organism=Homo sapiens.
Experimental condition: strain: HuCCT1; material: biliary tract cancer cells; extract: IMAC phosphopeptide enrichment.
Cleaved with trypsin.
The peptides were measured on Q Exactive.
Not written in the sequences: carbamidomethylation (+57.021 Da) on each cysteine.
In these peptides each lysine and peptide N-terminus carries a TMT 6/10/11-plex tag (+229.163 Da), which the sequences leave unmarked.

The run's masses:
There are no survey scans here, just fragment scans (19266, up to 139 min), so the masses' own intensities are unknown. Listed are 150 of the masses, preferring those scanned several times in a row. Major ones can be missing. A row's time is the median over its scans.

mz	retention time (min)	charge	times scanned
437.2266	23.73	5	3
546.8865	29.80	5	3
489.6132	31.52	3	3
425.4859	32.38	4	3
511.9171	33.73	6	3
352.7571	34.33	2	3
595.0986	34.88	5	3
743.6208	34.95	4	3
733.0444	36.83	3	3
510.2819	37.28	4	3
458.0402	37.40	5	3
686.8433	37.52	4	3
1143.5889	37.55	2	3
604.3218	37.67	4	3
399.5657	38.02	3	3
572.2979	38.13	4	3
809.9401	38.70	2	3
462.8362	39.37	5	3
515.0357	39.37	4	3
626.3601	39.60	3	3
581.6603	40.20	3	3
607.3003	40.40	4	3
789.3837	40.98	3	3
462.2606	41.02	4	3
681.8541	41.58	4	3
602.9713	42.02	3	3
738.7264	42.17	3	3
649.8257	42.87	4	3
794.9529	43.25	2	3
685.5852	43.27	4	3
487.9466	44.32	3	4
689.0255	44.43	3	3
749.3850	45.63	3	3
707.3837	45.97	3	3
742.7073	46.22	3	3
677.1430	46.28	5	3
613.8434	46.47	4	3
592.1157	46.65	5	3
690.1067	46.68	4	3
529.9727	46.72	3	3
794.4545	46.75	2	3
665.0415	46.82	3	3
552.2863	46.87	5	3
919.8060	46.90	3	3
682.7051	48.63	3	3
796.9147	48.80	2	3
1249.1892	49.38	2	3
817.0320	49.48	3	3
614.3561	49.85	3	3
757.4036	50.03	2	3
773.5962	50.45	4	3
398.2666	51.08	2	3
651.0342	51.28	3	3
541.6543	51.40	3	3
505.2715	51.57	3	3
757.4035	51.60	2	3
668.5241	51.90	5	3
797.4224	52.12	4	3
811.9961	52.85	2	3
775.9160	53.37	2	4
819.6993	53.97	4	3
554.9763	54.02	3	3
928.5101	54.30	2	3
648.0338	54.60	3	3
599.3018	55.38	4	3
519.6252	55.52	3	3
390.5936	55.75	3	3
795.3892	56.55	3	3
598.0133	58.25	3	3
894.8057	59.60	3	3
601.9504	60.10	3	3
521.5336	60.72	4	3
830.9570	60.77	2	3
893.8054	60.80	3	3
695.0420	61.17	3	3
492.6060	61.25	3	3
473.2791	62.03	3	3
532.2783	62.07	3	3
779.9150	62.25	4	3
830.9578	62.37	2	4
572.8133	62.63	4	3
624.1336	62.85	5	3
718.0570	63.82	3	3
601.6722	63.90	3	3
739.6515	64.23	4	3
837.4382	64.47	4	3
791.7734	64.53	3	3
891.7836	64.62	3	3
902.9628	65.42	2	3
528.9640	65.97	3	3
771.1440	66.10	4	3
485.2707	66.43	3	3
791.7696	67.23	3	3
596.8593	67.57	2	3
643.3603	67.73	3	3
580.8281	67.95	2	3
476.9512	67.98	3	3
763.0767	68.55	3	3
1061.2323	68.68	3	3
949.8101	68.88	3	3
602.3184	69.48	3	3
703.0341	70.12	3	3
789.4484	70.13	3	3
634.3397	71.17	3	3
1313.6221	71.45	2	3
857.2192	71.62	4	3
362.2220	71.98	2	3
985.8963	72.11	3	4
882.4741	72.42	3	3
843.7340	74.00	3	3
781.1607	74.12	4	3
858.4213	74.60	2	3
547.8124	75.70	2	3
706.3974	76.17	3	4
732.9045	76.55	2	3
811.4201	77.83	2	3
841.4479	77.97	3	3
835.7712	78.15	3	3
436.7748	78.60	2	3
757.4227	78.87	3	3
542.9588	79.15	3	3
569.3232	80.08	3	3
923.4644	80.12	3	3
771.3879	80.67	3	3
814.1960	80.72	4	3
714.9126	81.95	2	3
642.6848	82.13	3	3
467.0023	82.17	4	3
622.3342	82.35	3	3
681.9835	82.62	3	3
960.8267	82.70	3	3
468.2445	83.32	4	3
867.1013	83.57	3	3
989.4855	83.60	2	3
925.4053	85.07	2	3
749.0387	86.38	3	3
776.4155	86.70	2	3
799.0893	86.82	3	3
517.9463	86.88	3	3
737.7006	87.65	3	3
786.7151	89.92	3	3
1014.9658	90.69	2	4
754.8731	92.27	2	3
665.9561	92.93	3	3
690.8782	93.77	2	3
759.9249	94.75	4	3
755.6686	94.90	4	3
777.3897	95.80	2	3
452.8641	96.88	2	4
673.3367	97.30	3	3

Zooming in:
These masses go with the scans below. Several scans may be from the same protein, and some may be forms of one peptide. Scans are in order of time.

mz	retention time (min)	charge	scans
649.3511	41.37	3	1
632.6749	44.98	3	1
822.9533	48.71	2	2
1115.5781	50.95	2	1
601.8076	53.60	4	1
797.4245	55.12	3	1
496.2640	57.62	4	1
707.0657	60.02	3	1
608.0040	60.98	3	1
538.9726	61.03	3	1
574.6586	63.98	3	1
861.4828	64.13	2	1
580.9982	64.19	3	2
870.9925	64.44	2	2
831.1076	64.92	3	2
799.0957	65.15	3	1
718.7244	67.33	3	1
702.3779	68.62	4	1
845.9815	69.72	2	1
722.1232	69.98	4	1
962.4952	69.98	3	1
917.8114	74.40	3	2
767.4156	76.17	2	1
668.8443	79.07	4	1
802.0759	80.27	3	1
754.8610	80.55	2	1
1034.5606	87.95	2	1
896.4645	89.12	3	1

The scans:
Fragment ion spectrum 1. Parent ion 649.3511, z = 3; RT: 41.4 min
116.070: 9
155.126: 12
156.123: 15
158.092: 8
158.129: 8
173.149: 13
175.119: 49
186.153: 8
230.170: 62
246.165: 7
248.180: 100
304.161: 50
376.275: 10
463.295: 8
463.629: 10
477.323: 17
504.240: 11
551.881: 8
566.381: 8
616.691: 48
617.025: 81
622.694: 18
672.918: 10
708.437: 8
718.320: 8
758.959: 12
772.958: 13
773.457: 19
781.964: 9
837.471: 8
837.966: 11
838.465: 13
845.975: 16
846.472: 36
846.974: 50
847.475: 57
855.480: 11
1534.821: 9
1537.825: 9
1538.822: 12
Peak labels: 175.119 y1, 304.161 y2, 504.240 y4, 158.092 y1-17, 718.320 y6-98, 672.918 b6-98^2+, 708.437 b7-98^2+, 772.958 b8-98^2+, 837.471 b9-98^2+, 616.691 precursor-98^3+, 230.170 cleaved tag, 617.025 precursor-98^3+ isotope, 773.457 b8-98^2+ isotope, 837.966 b9-98^2+ isotope, 838.465 b9-98^2+ 2nd isotope
Leading candidate: KKGEMT(ph)AEER
Confidence in the match: confident, 99%
Not ruled out: -
From: Probable ATP-dependent RNA helicase DDX27 (DDX27, Q96GQ7)

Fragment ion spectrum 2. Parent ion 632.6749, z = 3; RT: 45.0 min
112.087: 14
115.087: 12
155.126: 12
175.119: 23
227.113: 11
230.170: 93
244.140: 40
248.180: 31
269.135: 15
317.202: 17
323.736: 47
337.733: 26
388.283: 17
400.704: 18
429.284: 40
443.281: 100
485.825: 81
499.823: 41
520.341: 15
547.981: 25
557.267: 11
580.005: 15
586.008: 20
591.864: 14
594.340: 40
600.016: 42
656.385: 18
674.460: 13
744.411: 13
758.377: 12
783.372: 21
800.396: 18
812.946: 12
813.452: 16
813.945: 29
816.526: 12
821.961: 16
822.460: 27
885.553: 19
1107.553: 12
Peak labels: 175.119 y1, 317.202 b1, 674.460 b2, 337.733 b2^2+, 885.553 b4, 443.281 b4^2+, 499.823 b5^2+, 591.864 b7^2+, 656.385 b8^2+, 244.140 y2-98, 800.396 y7-98, 400.704 y7-98^2+, 600.016 precursor-98^3+, 557.267 internal PSESR, 112.087 R-17 immonium, 230.170 cleaved tag
Leading candidate: SKPNLPSESRS(ph)R
Confidence in the match: leaning, 75%
Not ruled out: SKPNLPSES(ph)RSR (doubtful, 20%)
The fragments leave the site open.
From: Serine/arginine-rich splicing factor 4 (SRSF4, Q08170)

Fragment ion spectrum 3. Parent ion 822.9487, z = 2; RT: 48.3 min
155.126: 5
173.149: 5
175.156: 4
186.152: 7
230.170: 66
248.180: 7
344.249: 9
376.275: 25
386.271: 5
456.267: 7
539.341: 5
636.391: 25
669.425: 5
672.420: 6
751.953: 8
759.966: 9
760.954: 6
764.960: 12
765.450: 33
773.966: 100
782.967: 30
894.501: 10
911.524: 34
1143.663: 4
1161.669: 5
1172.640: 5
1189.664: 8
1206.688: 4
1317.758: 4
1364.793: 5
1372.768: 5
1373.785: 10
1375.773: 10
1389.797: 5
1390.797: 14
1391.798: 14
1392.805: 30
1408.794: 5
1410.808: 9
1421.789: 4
Peak labels: 376.275 y1, 539.341 y2, 636.391 y3, 911.524 b7-98, 456.267 b7-98^2+, 773.966 precursor-98^2+, 230.170 cleaved tag
Leading candidate: GTLGRNT(ph)PYK
Confidence in the match: leaning, 75%
Not ruled out: GT(ph)LGRNTPYK (doubtful, 15%)
The fragments leave the site open.
From: Abl interactor 1 (ABI1, Q8IZP0)

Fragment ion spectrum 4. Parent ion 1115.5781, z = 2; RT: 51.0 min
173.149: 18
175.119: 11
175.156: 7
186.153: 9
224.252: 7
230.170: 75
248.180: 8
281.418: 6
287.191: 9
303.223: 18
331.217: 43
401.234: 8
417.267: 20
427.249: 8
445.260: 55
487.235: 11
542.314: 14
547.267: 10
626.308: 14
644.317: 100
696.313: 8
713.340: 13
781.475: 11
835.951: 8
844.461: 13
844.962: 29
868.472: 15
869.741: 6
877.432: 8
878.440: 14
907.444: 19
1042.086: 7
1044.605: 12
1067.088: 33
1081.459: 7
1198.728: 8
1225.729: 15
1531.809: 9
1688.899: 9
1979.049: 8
Peak labels: 175.119 y1, 547.267 y5, 644.317 y6, 331.217 b1, 445.260 b2, 542.314 b3, 868.472 b6, 1225.729 b7, 626.308 y6-18, 713.340 y7-98, 907.444 y9-98, 844.461 y14-98^2+, 427.249 b2-18, 303.223 a1, 417.267 a2, 781.475 internal PPTQK, 230.170 cleaved tag
Leading candidate: TNPPTQKPPS(ph)PPMSGR
Confidence in the match: confident, 99%
Not ruled out: -
From: Abl interactor 1 (ABI1, Q8IZP0)

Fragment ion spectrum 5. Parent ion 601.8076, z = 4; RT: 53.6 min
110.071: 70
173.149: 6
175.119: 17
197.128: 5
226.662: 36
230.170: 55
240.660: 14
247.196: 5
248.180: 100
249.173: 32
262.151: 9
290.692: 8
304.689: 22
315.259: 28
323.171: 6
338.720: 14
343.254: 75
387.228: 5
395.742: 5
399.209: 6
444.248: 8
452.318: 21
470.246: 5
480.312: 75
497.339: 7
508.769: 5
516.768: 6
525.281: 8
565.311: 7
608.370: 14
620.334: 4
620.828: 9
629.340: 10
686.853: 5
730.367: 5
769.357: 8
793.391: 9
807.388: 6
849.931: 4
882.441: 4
Peak labels: no assignments
Leading candidate: unknown

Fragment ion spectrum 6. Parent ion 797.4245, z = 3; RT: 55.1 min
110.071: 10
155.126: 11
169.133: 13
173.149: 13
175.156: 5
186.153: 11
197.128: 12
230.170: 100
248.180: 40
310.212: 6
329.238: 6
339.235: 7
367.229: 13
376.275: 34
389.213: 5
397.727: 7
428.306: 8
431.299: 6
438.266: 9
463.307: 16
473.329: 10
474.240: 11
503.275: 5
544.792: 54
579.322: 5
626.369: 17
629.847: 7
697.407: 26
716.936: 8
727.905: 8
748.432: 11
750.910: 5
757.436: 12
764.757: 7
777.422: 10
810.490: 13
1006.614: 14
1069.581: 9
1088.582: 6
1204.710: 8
Peak labels: 376.275 y1, 463.307 y2, 626.369 y3, 697.407 y4, 810.490 y5, 1006.614 y7, 1204.710 y9, 367.229 b1, 438.266 b2, 397.727 b5^2+, 503.275 b8^2+, 777.422 b5-17, 389.213 b5-17^2+, 1088.582 b9-98, 544.792 b9-98^2+, 339.235 a1, 169.133 internal PV-28, 197.128 internal PV, 310.212 internal PVI, 110.071 H immonium, 230.170 cleaved tag
Leading candidate: HAAERPGGT(ph)PTPVIAYSK
Confidence in the match: confident, 99%
Not ruled out: -
From: Zinc finger and BTB domain-containing protein 4 (ZBTB4, Q9P1Z0)

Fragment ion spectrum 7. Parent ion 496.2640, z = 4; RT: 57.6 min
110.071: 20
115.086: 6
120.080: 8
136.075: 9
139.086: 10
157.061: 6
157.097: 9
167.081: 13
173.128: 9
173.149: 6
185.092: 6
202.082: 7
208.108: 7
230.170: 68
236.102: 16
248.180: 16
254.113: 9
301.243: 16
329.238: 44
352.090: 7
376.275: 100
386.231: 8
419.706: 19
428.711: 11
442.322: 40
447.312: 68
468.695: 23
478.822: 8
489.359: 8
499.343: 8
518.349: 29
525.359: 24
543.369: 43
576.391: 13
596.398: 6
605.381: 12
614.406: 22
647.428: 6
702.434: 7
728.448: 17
Peak labels: 376.275 y1, 447.312 y2, 518.349 y3, 605.381 y4, 702.434 y5, 329.238 b1, 442.322 b2, 543.369 b3, 614.406 b4, 728.448 b5, 386.231 y6-98^2+, 525.359 b3-18, 596.398 b4-18, 301.243 a1, 157.097 internal PS-28, 167.081 internal PS-18, 185.092 internal PS, 202.082 internal NS, 352.090 internal PSS(ph), 230.170 cleaved tag
Leading candidate: VLTANSNPSS(ph)PSAAK
Confidence in the match: fairly confident, 85%
Not ruled out: VLTANS(ph)NPSSPSAAK (doubtful, 5%); VLTANSNPS(ph)SPSAAK (doubtful, 5%)
The fragments leave the site open.
From: MRG/MORF4L-binding protein (MRGBP, Q9NV56)

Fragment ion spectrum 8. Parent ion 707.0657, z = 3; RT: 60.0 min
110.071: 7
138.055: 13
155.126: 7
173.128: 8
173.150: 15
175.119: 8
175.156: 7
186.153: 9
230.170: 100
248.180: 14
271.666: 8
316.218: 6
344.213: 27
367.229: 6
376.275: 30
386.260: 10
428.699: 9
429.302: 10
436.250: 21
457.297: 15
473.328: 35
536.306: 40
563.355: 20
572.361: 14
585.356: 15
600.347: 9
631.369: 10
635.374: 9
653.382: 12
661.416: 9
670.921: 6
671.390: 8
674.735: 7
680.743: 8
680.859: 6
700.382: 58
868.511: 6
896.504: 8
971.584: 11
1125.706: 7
Peak labels: 376.275 y1, 473.328 y2, 344.213 b1, 457.297 b2, 585.356 b3, 700.382 b4, 896.504 b6, 671.390 y4-98, 1125.706 y6-98, 563.355 y6-98^2+, 661.416 y8-98^2+, 316.218 a1, 429.302 a2, 868.511 a6, 230.170 cleaved tag
Leading candidate: NLQDPVPKES(ph)PK
Confidence in the match: confident, 99%
Not ruled out: -
From: Centromere-associated protein E (CENPE, Q02224)

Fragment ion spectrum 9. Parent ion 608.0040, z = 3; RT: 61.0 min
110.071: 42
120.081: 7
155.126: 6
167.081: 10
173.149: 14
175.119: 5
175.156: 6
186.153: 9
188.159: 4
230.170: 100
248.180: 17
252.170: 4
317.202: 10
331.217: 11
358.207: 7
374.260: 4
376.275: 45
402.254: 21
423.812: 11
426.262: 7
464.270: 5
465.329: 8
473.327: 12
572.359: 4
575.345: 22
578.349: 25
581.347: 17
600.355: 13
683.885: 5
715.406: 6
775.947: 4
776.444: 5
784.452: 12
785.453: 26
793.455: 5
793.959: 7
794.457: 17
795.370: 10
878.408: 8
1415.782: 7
Peak labels: 376.275 y1, 423.812 y3^2+, 317.202 b1, 464.270 b2, 795.370 b5, 465.329 y4-98^2+, 878.408 b6-98, 575.345 precursor-98^3+, 120.081 F immonium, 230.170 cleaved tag
Leading candidate: SFSEDT(ph)LKK
Confidence in the match: confident, 99%
Not ruled out: -
From: Collagen alpha-1(XVII) chain (COL17A1, Q9UMD9)

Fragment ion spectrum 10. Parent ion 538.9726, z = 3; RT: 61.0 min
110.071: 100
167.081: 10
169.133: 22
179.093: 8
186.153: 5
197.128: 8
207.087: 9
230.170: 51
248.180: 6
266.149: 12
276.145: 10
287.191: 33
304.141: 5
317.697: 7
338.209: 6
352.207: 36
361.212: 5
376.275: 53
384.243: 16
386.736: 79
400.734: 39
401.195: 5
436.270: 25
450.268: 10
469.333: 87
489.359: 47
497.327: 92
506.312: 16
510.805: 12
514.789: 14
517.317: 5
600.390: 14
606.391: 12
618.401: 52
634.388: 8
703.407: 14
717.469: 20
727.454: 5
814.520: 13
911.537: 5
Peak labels: 376.275 y1, 489.359 y2, 618.401 y3, 717.469 y4, 814.520 y5, 287.191 b1, 384.243 b2, 497.327 b3, 634.388 b4, 317.697 b4^2+, 401.195 b5^2+, 600.390 y3-18, 510.805 y7-98^2+, 703.407 b5-98, 352.207 b5-98^2+, 400.734 b6-98^2+, 450.268 b7-98^2+, 514.789 b8-98^2+, 469.333 a3, 606.391 a4, 506.312 precursor-98^3+, 169.133 internal PV-28, 197.128 internal PV, 110.071 H immonium, 230.170 cleaved tag
Leading candidate: GPIHS(ph)PVELK
Confidence in the match: confident, 99%
Not ruled out: -
From: Nuclear factor interleukin-3-regulated protein (NFIL3, Q16649)

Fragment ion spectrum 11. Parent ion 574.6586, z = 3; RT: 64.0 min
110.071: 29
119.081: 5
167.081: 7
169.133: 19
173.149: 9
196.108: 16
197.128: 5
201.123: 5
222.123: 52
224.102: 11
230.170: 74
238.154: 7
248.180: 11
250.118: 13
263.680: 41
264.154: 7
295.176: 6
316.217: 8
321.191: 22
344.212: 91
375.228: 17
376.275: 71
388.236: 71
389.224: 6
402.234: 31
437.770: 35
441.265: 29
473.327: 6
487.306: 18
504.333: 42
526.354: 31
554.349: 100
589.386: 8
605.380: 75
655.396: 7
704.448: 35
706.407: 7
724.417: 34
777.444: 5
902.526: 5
Peak labels: 376.275 y1, 504.333 y2, 605.380 y3, 704.448 y4, 344.212 b1, 441.265 b2, 554.349 b3, 655.396 b4, 487.306 y2-17, 724.417 b5-98, 316.217 a1, 526.354 a3, 169.133 internal PV-28, 197.128 internal PV, 201.123 internal VT, 230.170 cleaved tag
Leading candidate: NPITS(ph)PVVTQK
Confidence in the match: confident, 98%
Not ruled out: -
From: 3-hydroxy-3-methylglutaryl-coenzyme A reductase (HMGCR, P04035)

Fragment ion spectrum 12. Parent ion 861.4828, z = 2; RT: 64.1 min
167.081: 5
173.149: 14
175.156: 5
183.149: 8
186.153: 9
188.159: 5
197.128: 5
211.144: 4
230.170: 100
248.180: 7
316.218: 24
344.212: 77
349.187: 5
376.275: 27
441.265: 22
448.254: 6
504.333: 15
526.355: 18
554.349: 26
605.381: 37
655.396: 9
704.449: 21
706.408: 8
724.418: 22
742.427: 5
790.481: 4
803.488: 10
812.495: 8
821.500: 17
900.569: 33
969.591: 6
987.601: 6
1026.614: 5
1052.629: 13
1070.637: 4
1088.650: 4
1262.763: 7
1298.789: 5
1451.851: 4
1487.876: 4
Same neutral mass as scan 11, in a different charge state and at about the same time. The peaks in common include that scan's b1, b2, b3, b4, y1, y2, y3 and y4.
Peak labels: 376.275 y1, 504.333 y2, 605.381 y3, 704.449 y4, 900.569 y6, 344.212 b1, 441.265 b2, 554.349 b3, 655.396 b4, 969.591 y7-98, 1070.637 y8-98, 724.418 b5-98, 316.218 a1, 526.355 a3, 812.495 precursor-98^2+, 183.149 internal PI-28, 197.128 internal PV, 211.144 internal PI, 230.170 cleaved tag
Leading candidate: NPITS(ph)PVVTQK
Confidence in the match: fairly confident, 95%
Not ruled out: -
From: 3-hydroxy-3-methylglutaryl-coenzyme A reductase (HMGCR, P04035)

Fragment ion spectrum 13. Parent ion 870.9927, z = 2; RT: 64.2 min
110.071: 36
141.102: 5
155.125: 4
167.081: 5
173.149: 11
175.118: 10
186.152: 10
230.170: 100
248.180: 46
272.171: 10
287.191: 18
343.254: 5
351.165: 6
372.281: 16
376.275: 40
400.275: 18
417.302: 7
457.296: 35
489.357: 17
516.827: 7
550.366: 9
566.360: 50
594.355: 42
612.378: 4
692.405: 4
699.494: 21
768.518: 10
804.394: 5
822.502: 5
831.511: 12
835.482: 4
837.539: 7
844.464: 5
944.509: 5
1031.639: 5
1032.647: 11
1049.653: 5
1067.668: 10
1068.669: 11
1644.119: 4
Peak labels: 376.275 y1, 489.357 y2, 699.494 y4, 287.191 b1, 400.275 b2, 457.296 b3, 594.355 b4, 768.518 y5-98, 1049.653 y8-98, 944.509 b8-98, 372.281 a2, 566.360 a4, 110.071 H immonium, 230.170 cleaved tag
Leading candidate: GLGHPPSS(ph)PLLK
Confidence in the match: fairly confident, 85%
Not ruled out: GLGHPPS(ph)SPLLK (doubtful, 10%)
The fragments leave the site open.
From: Protein Wiz (WIZ, O95785)

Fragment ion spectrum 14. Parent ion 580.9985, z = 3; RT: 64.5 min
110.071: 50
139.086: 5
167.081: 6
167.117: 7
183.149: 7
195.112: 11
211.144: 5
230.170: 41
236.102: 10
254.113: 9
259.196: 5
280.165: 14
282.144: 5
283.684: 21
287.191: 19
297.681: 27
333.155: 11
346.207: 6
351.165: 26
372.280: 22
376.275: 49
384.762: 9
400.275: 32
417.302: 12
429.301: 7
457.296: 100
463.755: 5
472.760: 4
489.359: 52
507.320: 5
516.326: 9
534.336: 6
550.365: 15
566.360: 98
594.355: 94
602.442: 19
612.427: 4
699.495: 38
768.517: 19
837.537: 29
Same neutral mass as scan 13, at another charge and at about the same time. Shared peaks include scan 13's b1, b2, b3, b4, y1, y2 and y4.
Peak labels: 376.275 y1, 489.359 y2, 602.442 y3, 699.495 y4, 287.191 b1, 400.275 b2, 457.296 b3, 594.355 b4, 297.681 b4^2+, 346.207 b5^2+, 768.517 y5-98, 384.762 y5-98^2+, 472.760 b8-98^2+, 259.196 a1, 372.280 a2, 429.301 a3, 566.360 a4, 167.117 internal PP-28, 183.149 internal PL-28, 195.112 internal PP, 211.144 internal PL, 282.144 internal PPS, 110.071 H immonium, 230.170 cleaved tag
Leading candidate: GLGHPPSS(ph)PLLK
Confidence in the match: fairly confident, 95%
Not ruled out: -
From: Protein Wiz (WIZ, O95785)

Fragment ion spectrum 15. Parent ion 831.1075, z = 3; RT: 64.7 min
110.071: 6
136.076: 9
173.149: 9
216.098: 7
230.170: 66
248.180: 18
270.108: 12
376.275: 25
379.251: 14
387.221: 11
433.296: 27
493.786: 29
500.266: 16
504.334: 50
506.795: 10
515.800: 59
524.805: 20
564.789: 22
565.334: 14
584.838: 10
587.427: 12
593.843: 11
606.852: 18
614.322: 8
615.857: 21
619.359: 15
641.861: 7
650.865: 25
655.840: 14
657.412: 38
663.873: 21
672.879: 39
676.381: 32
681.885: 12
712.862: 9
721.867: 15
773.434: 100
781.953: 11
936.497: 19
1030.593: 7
Peak labels: 376.275 y1, 433.296 y2, 504.334 y3, 619.359 y4, 676.381 y5, 773.434 y6, 387.221 y6^2+, 936.497 y7, 587.427 b1, 564.789 b6^2+, 614.322 b7^2+, 721.867 b9^2+, 379.251 b3-98^2+, 1030.593 b6-98, 515.800 b6-98^2+, 565.334 b7-98^2+, 615.857 b8-98^2+, 655.840 b8-18^2+, 672.879 b9-98^2+, 712.862 b9-18^2+, 216.098 internal TN, 270.108 internal PGD, 136.076 Y immonium, 230.170 cleaved tag
Leading candidate: KTS(ph)ASDVTNIYPGDAGK
Confidence in the match: leaning, 75%
Not ruled out: KT(ph)SASDVTNIYPGDAGK (doubtful, 20%)
The fragments leave the site open.
From: Rab3 GTPase-activating protein catalytic subunit (RAB3GAP1, Q15042)

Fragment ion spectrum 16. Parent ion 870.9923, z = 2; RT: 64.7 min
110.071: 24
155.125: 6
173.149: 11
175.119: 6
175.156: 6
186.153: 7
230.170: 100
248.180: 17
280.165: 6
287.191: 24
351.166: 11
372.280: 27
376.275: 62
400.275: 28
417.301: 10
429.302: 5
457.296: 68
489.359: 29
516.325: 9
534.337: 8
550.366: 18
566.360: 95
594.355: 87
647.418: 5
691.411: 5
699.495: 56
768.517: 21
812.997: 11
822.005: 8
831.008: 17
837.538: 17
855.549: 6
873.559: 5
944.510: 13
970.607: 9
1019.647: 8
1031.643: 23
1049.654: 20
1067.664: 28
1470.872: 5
Same precursor as scan 13. The peaks in common include scan 13's b1, b2, b3, b4, y1, y2 and y4.
Peak labels: 376.275 y1, 489.359 y2, 699.495 y4, 287.191 b1, 400.275 b2, 457.296 b3, 594.355 b4, 691.411 b5, 768.517 y5-98, 855.549 y6-98, 1049.654 y8-98, 944.510 b8-98, 372.280 a2, 429.302 a3, 566.360 a4, 822.005 precursor-98^2+, 110.071 H immonium, 230.170 cleaved tag
Leading candidate: GLGHPPSS(ph)PLLK
Confidence in the match: fairly confident, 95%
Not ruled out: -
From: Protein Wiz (WIZ, O95785)

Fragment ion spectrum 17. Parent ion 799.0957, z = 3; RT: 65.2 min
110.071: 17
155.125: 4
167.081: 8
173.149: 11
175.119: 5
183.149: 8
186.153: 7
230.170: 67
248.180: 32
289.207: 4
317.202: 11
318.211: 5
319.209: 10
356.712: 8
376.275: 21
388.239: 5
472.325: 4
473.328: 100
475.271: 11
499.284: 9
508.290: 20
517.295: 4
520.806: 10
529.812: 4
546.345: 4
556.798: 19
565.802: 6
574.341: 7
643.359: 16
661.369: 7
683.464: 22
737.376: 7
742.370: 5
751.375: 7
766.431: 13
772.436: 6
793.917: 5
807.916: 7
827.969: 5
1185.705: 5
Peak labels: 376.275 y1, 473.328 y2, 683.464 y4, 317.202 b1, 388.239 b2, 475.271 b3, 574.341 b4, 661.369 b5, 508.290 b8^2+, 565.802 b9^2+, 643.359 b5-18, 499.284 b8-18^2+, 556.798 b9-18^2+, 751.375 b13-98^2+, 807.916 b14-98^2+, 289.207 a1, 546.345 a4, 766.431 precursor-98^3+, 230.170 cleaved tag
Leading candidate: SASVSPTRN(deam)S(ph)SNTLPIPK
Confidence in the match: leaning, 70%
Not ruled out: SASVSPTRNS(ph)SN(deam)TLPIPK (doubtful, 10%); something else (doubtful, 20%)
From: Collagen alpha-1(XVII) chain (COL17A1, Q9UMD9), if the peptide is right

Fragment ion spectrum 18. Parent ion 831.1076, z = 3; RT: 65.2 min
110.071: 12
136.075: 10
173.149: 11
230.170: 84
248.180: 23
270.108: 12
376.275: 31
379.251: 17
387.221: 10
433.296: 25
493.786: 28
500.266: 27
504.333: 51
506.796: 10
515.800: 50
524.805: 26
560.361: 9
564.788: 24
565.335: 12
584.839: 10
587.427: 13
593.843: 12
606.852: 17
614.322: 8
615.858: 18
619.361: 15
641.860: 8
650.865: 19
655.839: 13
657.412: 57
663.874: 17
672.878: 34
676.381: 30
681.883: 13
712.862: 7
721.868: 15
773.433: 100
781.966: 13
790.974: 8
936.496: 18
Peak labels: 376.275 y1, 433.296 y2, 504.333 y3, 619.361 y4, 676.381 y5, 773.433 y6, 387.221 y6^2+, 936.496 y7, 587.427 b1, 564.788 b6^2+, 614.322 b7^2+, 721.868 b9^2+, 379.251 b3-98^2+, 515.800 b6-98^2+, 565.335 b7-98^2+, 615.858 b8-98^2+, 655.839 b8-18^2+, 672.878 b9-98^2+, 712.862 b9-18^2+, 270.108 internal PGD, 136.075 Y immonium, 230.170 cleaved tag
Leading candidate: KTS(ph)ASDVTNIYPGDAGK
Confidence in the match: leaning, 75%
Not ruled out: KT(ph)SASDVTNIYPGDAGK (doubtful, 15%); KTSAS(ph)DVTNIYPGDAGK (doubtful, 5%)
The fragments leave the site open.
From: Rab3 GTPase-activating protein catalytic subunit (RAB3GAP1, Q15042)

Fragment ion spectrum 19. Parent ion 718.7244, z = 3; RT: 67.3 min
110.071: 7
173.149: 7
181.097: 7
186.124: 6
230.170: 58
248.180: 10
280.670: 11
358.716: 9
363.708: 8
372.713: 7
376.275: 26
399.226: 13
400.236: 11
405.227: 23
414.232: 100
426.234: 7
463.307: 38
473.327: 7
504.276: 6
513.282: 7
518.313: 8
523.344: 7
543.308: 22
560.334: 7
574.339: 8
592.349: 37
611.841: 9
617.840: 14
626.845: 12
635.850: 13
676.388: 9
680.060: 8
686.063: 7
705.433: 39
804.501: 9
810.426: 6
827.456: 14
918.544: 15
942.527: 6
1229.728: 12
Peak labels: 376.275 y1, 463.307 y2, 592.349 y3, 705.433 y4, 804.501 y5, 918.544 y6, 1229.728 y9, 560.334 b3, 280.670 b3^2+, 372.713 b5^2+, 574.339 y3-18, 543.308 b3-17, 363.708 b5-18^2+, 827.456 b6-98, 414.232 b6-98^2+, 513.282 b8-98^2+, 626.845 b10-98^2+, 686.063 precursor-98^3+, 426.234 internal PTIN, 230.170 cleaved tag
Leading candidate: SSRPST(ph)PTINVLESK
Confidence in the match: tentative, 55%
Not ruled out: SSRPS(ph)TPTINVLESK (doubtful, 25%); something else (doubtful, 20%)
The fragments leave the site open.
From: Histone-lysine N-methyltransferase EZH2 (EZH2, Q15910), if the peptide is right

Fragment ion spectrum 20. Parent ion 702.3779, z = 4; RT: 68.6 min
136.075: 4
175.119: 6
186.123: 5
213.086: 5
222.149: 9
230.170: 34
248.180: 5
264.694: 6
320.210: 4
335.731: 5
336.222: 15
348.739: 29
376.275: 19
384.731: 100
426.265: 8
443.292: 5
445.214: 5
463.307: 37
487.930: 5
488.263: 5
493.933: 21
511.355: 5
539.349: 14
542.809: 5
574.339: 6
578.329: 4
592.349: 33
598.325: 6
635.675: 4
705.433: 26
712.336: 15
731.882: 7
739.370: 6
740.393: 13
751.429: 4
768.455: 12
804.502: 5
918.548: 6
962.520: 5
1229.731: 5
Peak labels: 376.275 y1, 463.307 y2, 592.349 y3, 705.433 y4, 804.502 y5, 918.548 y6, 443.292 b2, 222.149 b2^2+, 768.455 b5, 384.731 b5^2+, 574.339 y3-18, 426.265 b2-17, 539.349 b3-17, 751.429 b5-17, 598.325 b9-17^2+, 740.393 b12-18^2+, 213.086 internal PN(deam), 445.214 internal NSSR, 230.170 cleaved tag
Leading candidate: GRLPN(deam)NSSRPSTPT(ph)INVLESK
Confidence in the match: fairly confident, 85%
Not ruled out: something else (doubtful, 15%)
From: Histone-lysine N-methyltransferase EZH2 (EZH2, Q15910)

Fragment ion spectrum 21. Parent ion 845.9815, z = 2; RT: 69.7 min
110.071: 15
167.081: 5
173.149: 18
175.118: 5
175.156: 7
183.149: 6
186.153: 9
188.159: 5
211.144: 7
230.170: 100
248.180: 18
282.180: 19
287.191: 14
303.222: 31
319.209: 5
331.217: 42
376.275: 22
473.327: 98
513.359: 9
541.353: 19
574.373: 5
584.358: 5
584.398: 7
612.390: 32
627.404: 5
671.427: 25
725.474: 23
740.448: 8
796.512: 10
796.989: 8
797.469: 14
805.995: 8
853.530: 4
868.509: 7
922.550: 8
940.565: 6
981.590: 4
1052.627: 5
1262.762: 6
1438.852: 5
Peak labels: 376.275 y1, 473.327 y2, 574.373 y3, 671.427 y4, 331.217 b1, 541.353 b3, 612.390 b4, 725.474 b5, 796.512 b6, 853.530 b7, 740.448 y5-98, 797.469 y6-98, 868.509 y7-98, 981.590 y8-98, 1052.627 y9-98, 1262.762 y11-98, 922.550 b8-98, 303.222 a1, 513.359 a3, 584.398 a4, 796.989 precursor-98^2+, 183.149 internal PL-28, 211.144 internal PL, 282.180 internal PLA, 230.170 cleaved tag
Leading candidate: TPLALAGS(ph)PTPK
Confidence in the match: confident, 98%
Not ruled out: -
From: Protein Wiz (WIZ, O95785)

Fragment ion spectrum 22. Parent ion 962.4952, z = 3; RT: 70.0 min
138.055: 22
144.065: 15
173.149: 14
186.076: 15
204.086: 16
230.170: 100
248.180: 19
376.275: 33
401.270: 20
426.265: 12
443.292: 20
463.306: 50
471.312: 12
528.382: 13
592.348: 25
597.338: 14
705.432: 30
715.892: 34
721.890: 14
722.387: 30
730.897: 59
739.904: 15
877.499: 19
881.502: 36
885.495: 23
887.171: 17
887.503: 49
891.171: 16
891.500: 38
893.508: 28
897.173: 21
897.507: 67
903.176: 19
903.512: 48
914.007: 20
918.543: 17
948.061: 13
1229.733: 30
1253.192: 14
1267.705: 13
Peak labels: 376.275 y1, 463.306 y2, 592.348 y3, 705.432 y4, 918.543 y6, 1229.733 y9, 443.292 b2, 426.265 b2-17, 597.338 b9-98^2+, 528.382 a3, 230.170 cleaved tag
Leading candidate: GRLPNNSS(ph)RPST(ph)PTINVLESK
Confidence in the match: doubtful, 25%
Not ruled out: GRLPNNSS(ph)RPSTPT(ph)INVLESK (doubtful, 20%); GRLPNNS(ph)SRPST(ph)PTINVLESK (doubtful, 15%); GRLPNNS(ph)SRPSTPT(ph)INVLESK (doubtful, 10%); something else (doubtful, 30%)
The fragments leave the site open.
From: Histone-lysine N-methyltransferase EZH2 (EZH2, Q15910), if the peptide is right

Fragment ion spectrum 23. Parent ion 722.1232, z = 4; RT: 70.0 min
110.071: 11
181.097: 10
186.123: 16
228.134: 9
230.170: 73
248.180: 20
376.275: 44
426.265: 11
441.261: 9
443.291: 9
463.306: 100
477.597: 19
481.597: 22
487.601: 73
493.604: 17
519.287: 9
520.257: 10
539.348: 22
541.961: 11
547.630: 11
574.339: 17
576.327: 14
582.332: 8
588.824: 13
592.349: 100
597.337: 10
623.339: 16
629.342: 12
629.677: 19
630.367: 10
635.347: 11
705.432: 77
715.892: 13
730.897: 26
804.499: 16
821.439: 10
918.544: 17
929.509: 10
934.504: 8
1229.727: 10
Peak labels: 376.275 y1, 463.306 y2, 592.349 y3, 705.432 y4, 804.499 y5, 918.544 y6, 1229.727 y9, 443.291 b2, 441.261 b6^2+, 574.339 y3-18, 426.265 b2-17, 539.348 b3-17, 519.287 b8-98^2+, 597.337 b9-98^2+, 228.134 internal IN, 230.170 cleaved tag
Leading candidate: GRLPNNSS(ph)RPST(ph)PTINVLESK
Confidence in the match: tentative, 40%
Not ruled out: GRLPNNS(ph)SRPST(ph)PTINVLESK (doubtful, 25%); GRLPNNSS(ph)RPS(ph)TPTINVLESK (doubtful, 15%); GRLPNNS(ph)SRPS(ph)TPTINVLESK (doubtful, 10%)
The fragments leave the site open.
From: Histone-lysine N-methyltransferase EZH2 (EZH2, Q15910)

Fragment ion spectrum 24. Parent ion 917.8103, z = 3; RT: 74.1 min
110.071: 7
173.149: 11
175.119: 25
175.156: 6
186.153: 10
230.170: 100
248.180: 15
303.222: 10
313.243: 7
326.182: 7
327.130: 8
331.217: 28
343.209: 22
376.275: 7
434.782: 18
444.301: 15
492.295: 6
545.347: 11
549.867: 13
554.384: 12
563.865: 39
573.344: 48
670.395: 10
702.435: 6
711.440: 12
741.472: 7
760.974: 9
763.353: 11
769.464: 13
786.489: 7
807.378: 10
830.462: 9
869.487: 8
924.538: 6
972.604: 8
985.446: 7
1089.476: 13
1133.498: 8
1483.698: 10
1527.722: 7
Peak labels: 175.119 y1, 343.209 y3, 331.217 b1, 444.301 b2, 573.344 b3, 670.395 b4, 769.464 b5, 563.865 b6^2+, 711.440 b9^2+, 760.974 b10^2+, 326.182 y3-17, 807.378 y7-98, 1133.498 y10-98, 1527.722 y14-98, 702.435 b9-18^2+, 303.222 a1, 545.347 a3, 741.472 a5, 327.130 internal PND, 554.384 internal PVK, 230.170 cleaved tag
Leading candidate: TLEPVKPPTVPNDYMTS(ph)PAR
Confidence in the match: fairly confident, 85%
Not ruled out: TLEPVKPPTVPNDYMT(ph)SPAR (doubtful, 10%)
The fragments leave the site open.
From: Abl interactor 1 (ABI1, Q8IZP0)

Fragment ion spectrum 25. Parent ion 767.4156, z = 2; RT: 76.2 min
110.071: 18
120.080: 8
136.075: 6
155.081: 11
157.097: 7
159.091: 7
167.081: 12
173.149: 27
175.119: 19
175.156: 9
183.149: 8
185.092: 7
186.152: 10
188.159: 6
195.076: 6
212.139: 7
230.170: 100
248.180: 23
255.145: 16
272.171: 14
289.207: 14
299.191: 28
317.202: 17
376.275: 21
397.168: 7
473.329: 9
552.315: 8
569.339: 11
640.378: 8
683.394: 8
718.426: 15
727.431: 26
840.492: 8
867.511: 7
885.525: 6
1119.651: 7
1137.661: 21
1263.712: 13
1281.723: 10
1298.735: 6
Peak labels: 175.119 y1, 272.171 y2, 569.339 y5, 640.378 y6, 840.492 y8, 1137.661 y11, 397.168 b1, 255.145 y2-17, 552.315 y5-17, 1119.651 y11-18, 683.394 b5-98, 867.511 b7-98, 718.426 precursor-98^2+, 230.170 cleaved tag
Leading candidate: S(ph)PSLSLAPLSPR
Confidence in the match: confident, 99%
Not ruled out: -
From: Connector enhancer of kinase suppressor of ras 1 (CNKSR1, Q969H4)

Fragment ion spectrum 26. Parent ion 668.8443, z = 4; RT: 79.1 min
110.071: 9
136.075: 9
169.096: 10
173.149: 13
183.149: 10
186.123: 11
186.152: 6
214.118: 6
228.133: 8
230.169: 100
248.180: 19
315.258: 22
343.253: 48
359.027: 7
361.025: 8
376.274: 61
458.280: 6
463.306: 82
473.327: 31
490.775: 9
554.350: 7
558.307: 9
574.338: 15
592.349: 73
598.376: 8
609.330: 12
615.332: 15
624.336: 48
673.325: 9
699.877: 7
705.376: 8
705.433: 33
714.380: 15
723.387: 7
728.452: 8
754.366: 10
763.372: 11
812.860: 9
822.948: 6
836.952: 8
Peak labels: 376.274 y1, 463.306 y2, 592.349 y3, 705.433 y4, 343.253 b1, 554.350 b3, 574.338 y3-18, 490.775 b7-98^2+, 673.325 b10-98^2+, 315.258 a1, 186.123 internal NV-28, 214.118 internal NV, 228.133 internal IN, 230.169 cleaved tag
Leading candidate: LPNNS(ph)SRPST(ph)PTINVLESK
Confidence in the match: tentative, 40%
Not ruled out: LPNNSS(ph)RPST(ph)PTINVLESK (doubtful, 25%); LPNNS(ph)SRPS(ph)TPTINVLESK (doubtful, 10%); LPNNSS(ph)RPS(ph)TPTINVLESK (doubtful, 5%); something else (doubtful, 20%)
The fragments leave the site open.
From: Histone-lysine N-methyltransferase EZH2 (EZH2, Q15910), if the peptide is right

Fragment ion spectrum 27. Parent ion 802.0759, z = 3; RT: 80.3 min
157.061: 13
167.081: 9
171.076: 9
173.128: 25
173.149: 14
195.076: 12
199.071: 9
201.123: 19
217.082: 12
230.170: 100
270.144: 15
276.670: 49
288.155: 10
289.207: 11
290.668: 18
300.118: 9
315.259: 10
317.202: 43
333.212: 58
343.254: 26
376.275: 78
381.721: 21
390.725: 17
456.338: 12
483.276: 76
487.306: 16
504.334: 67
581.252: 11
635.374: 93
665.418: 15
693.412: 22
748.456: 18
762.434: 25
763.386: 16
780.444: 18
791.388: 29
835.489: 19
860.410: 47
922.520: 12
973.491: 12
Peak labels: 376.275 y1, 504.334 y2, 635.374 y3, 748.456 y4, 835.489 y5, 922.520 y6, 317.202 b1, 581.252 b3, 791.388 b5, 487.306 y2-17, 483.276 b3-98, 693.412 b5-98, 780.444 b6-98, 860.410 b6-18, 973.491 b7-18, 289.207 a1, 173.128 internal IS-28, 199.071 internal SE-18, 201.123 internal IS, 217.082 internal SE, 270.144 internal SIS-18, 288.155 internal SIS, 230.170 cleaved tag
Leading candidate: SPS(ph)PISISSSETSSIMQK
Confidence in the match: confident, 98%
Not ruled out: -
From: Centrosome-associated protein 350 (CEP350, Q5VT06)

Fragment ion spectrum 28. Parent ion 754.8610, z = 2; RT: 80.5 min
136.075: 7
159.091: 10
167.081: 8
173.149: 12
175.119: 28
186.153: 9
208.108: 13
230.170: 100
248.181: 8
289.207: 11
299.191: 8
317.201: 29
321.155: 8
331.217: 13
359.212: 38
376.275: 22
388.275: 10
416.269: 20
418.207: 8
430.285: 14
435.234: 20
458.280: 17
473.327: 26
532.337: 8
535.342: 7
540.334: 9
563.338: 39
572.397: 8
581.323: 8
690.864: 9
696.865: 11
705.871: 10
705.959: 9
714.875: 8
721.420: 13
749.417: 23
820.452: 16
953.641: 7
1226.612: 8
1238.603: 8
Peak labels: 175.119 y1, 435.234 y3, 317.201 b1, 416.269 b2, 563.338 b3, 749.417 b4, 820.452 b5, 321.155 y2-17, 418.207 y3-17, 289.207 a1, 388.275 a2, 535.342 a3, 721.420 a4, 705.871 precursor-98^2+, 136.075 Y immonium, 159.091 W immonium, 230.170 cleaved tag
Leading candidate: SVFWASS(ph)PYR
Confidence in the match: fairly confident, 85%
Not ruled out: SVFWAS(ph)SPYR (doubtful, 10%)
The fragments leave the site open.
From: Protein transport protein Sec16A (SEC16A, O15027)

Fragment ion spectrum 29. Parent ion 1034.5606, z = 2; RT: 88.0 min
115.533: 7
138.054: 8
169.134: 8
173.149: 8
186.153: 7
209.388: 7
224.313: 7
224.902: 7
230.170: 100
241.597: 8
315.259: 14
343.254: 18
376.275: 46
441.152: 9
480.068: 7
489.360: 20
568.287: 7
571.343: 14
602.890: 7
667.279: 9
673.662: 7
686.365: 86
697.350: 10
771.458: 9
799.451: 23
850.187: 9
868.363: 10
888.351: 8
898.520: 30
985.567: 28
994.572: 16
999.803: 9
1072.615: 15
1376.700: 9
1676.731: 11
Peak labels: 376.275 y1, 489.360 y2, 343.254 b1, 571.343 b3, 686.365 b4, 799.451 b5, 898.520 b6, 1072.615 y8-98, 315.259 a1, 771.458 a5, 985.567 precursor-98^2+, 230.170 cleaved tag
Leading candidate: LNNDLVGS(ph)TENLLK
Confidence in the match: tentative, 55%
Not ruled out: LNNDLVGST(ph)ENLLK (tentative, 40%)
The fragments leave the site open.
From: Macoilin (MACO1, Q8N5G2)

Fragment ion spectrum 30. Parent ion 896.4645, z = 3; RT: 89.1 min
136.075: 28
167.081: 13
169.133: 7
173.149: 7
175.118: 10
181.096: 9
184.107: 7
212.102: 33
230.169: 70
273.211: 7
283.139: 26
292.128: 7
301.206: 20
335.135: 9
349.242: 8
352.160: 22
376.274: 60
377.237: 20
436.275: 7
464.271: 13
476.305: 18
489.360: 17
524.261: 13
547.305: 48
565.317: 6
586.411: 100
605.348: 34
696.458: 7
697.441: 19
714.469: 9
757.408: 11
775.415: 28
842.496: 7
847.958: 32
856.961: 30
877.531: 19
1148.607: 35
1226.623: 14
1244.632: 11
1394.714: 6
Peak labels: 376.274 y1, 489.360 y2, 586.411 y3, 714.469 y4, 877.531 y5, 377.237 b1, 476.305 b2, 605.348 b3, 696.458 y4-18, 697.441 y4-17, 775.415 b5-98, 1244.632 b10-98, 349.242 a1, 184.107 internal PN-28, 212.102 internal PN, 283.139 internal PNA, 292.128 internal YQ, 136.075 Y immonium, 230.169 cleaved tag
Leading candidate: FVETS(ph)PSGLDPNASVYQPLK
Confidence in the match: leaning, 70%
Not ruled out: FVET(ph)SPSGLDPNASVYQPLK (doubtful, 20%); FVETSPS(ph)GLDPNASVYQPLK (doubtful, 5%)
The fragments leave the site open.
From: Macoilin (MACO1, Q8N5G2)

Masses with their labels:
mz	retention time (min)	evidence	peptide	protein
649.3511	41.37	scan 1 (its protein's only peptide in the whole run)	KKGEMT(ph)AEER	DDX27 (rests on one peptide)
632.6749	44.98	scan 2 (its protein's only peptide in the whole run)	SKPNLPSESRS(ph)R (site uncertain)	SRSF4 (rests on one peptide)
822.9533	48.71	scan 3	GTLGRNT(ph)PYK (site uncertain)	ABI1
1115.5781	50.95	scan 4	TNPPTQKPPS(ph)PPMSGR	ABI1
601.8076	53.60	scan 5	not assigned	-
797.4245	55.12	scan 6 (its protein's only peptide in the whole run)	HAAERPGGT(ph)PTPVIAYSK	ZBTB4 (rests on one peptide)
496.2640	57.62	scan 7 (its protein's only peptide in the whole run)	VLTANSNPSS(ph)PSAAK (site uncertain)	MRGBP (rests on one peptide)
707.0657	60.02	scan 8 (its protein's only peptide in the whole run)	NLQDPVPKES(ph)PK	CENPE (rests on one peptide)
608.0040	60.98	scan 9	SFSEDT(ph)LKK	COL17A1
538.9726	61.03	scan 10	GPIHS(ph)PVELK	NFIL3
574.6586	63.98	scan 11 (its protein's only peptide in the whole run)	NPITS(ph)PVVTQK	HMGCR (rests on one peptide)
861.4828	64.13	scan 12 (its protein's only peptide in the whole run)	NPITS(ph)PVVTQK	HMGCR (rests on one peptide)
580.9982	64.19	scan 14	GLGHPPSS(ph)PLLK	WIZ
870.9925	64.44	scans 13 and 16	GLGHPPSS(ph)PLLK	WIZ
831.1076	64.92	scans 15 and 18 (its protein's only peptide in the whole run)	KTS(ph)ASDVTNIYPGDAGK (site uncertain)	RAB3GAP1 (rests on one peptide)
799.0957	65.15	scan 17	SASVSPTRN(deam)S(ph)SNTLPIPK (uncertain)	COL17A1, if the peptide is right
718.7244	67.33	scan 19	SSRPST(ph)PTINVLESK (uncertain)	EZH2, if the peptide is right
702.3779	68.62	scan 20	GRLPN(deam)NSSRPSTPT(ph)INVLESK	EZH2
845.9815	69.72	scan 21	TPLALAGS(ph)PTPK	WIZ
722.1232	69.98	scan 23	GRLPNNSS(ph)RPST(ph)PTINVLESK (site uncertain)	EZH2
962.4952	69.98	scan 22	GRLPNNSS(ph)RPST(ph)PTINVLESK (only a guess)	EZH2, if the peptide is right
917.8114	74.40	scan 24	TLEPVKPPTVPNDYMTS(ph)PAR (site uncertain)	ABI1
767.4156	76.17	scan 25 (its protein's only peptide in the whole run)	S(ph)PSLSLAPLSPR	CNKSR1 (rests on one peptide)
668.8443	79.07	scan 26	LPNNS(ph)SRPST(ph)PTINVLESK (only a guess)	EZH2, if the peptide is right
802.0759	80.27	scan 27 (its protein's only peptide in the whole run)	SPS(ph)PISISSSETSSIMQK	CEP350 (rests on one peptide)
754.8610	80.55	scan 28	SVFWASS(ph)PYR (site uncertain)	SEC16A
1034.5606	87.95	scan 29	LNNDLVGS(ph)TENLLK (site uncertain)	MACO1
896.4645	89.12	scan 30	FVETS(ph)PSGLDPNASVYQPLK (site uncertain)	MACO1

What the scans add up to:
- Scans 3, 4 and 24: 3 peptides of Abl interactor 1 (ABI1, Q8IZP0). These scans cover residues 174-219 of its 508 residues.
- Scans 13, 14, 16 and 21: 2 peptides of Protein Wiz (WIZ, O95785). These scans cover residues 976-987 and 989-1000 of its 1651 residues.
- Scans 29 and 30: 2 peptides of Macoilin (MACO1, Q8N5G2). These scans cover residues 298-311 and 644-663 of its 664 residues.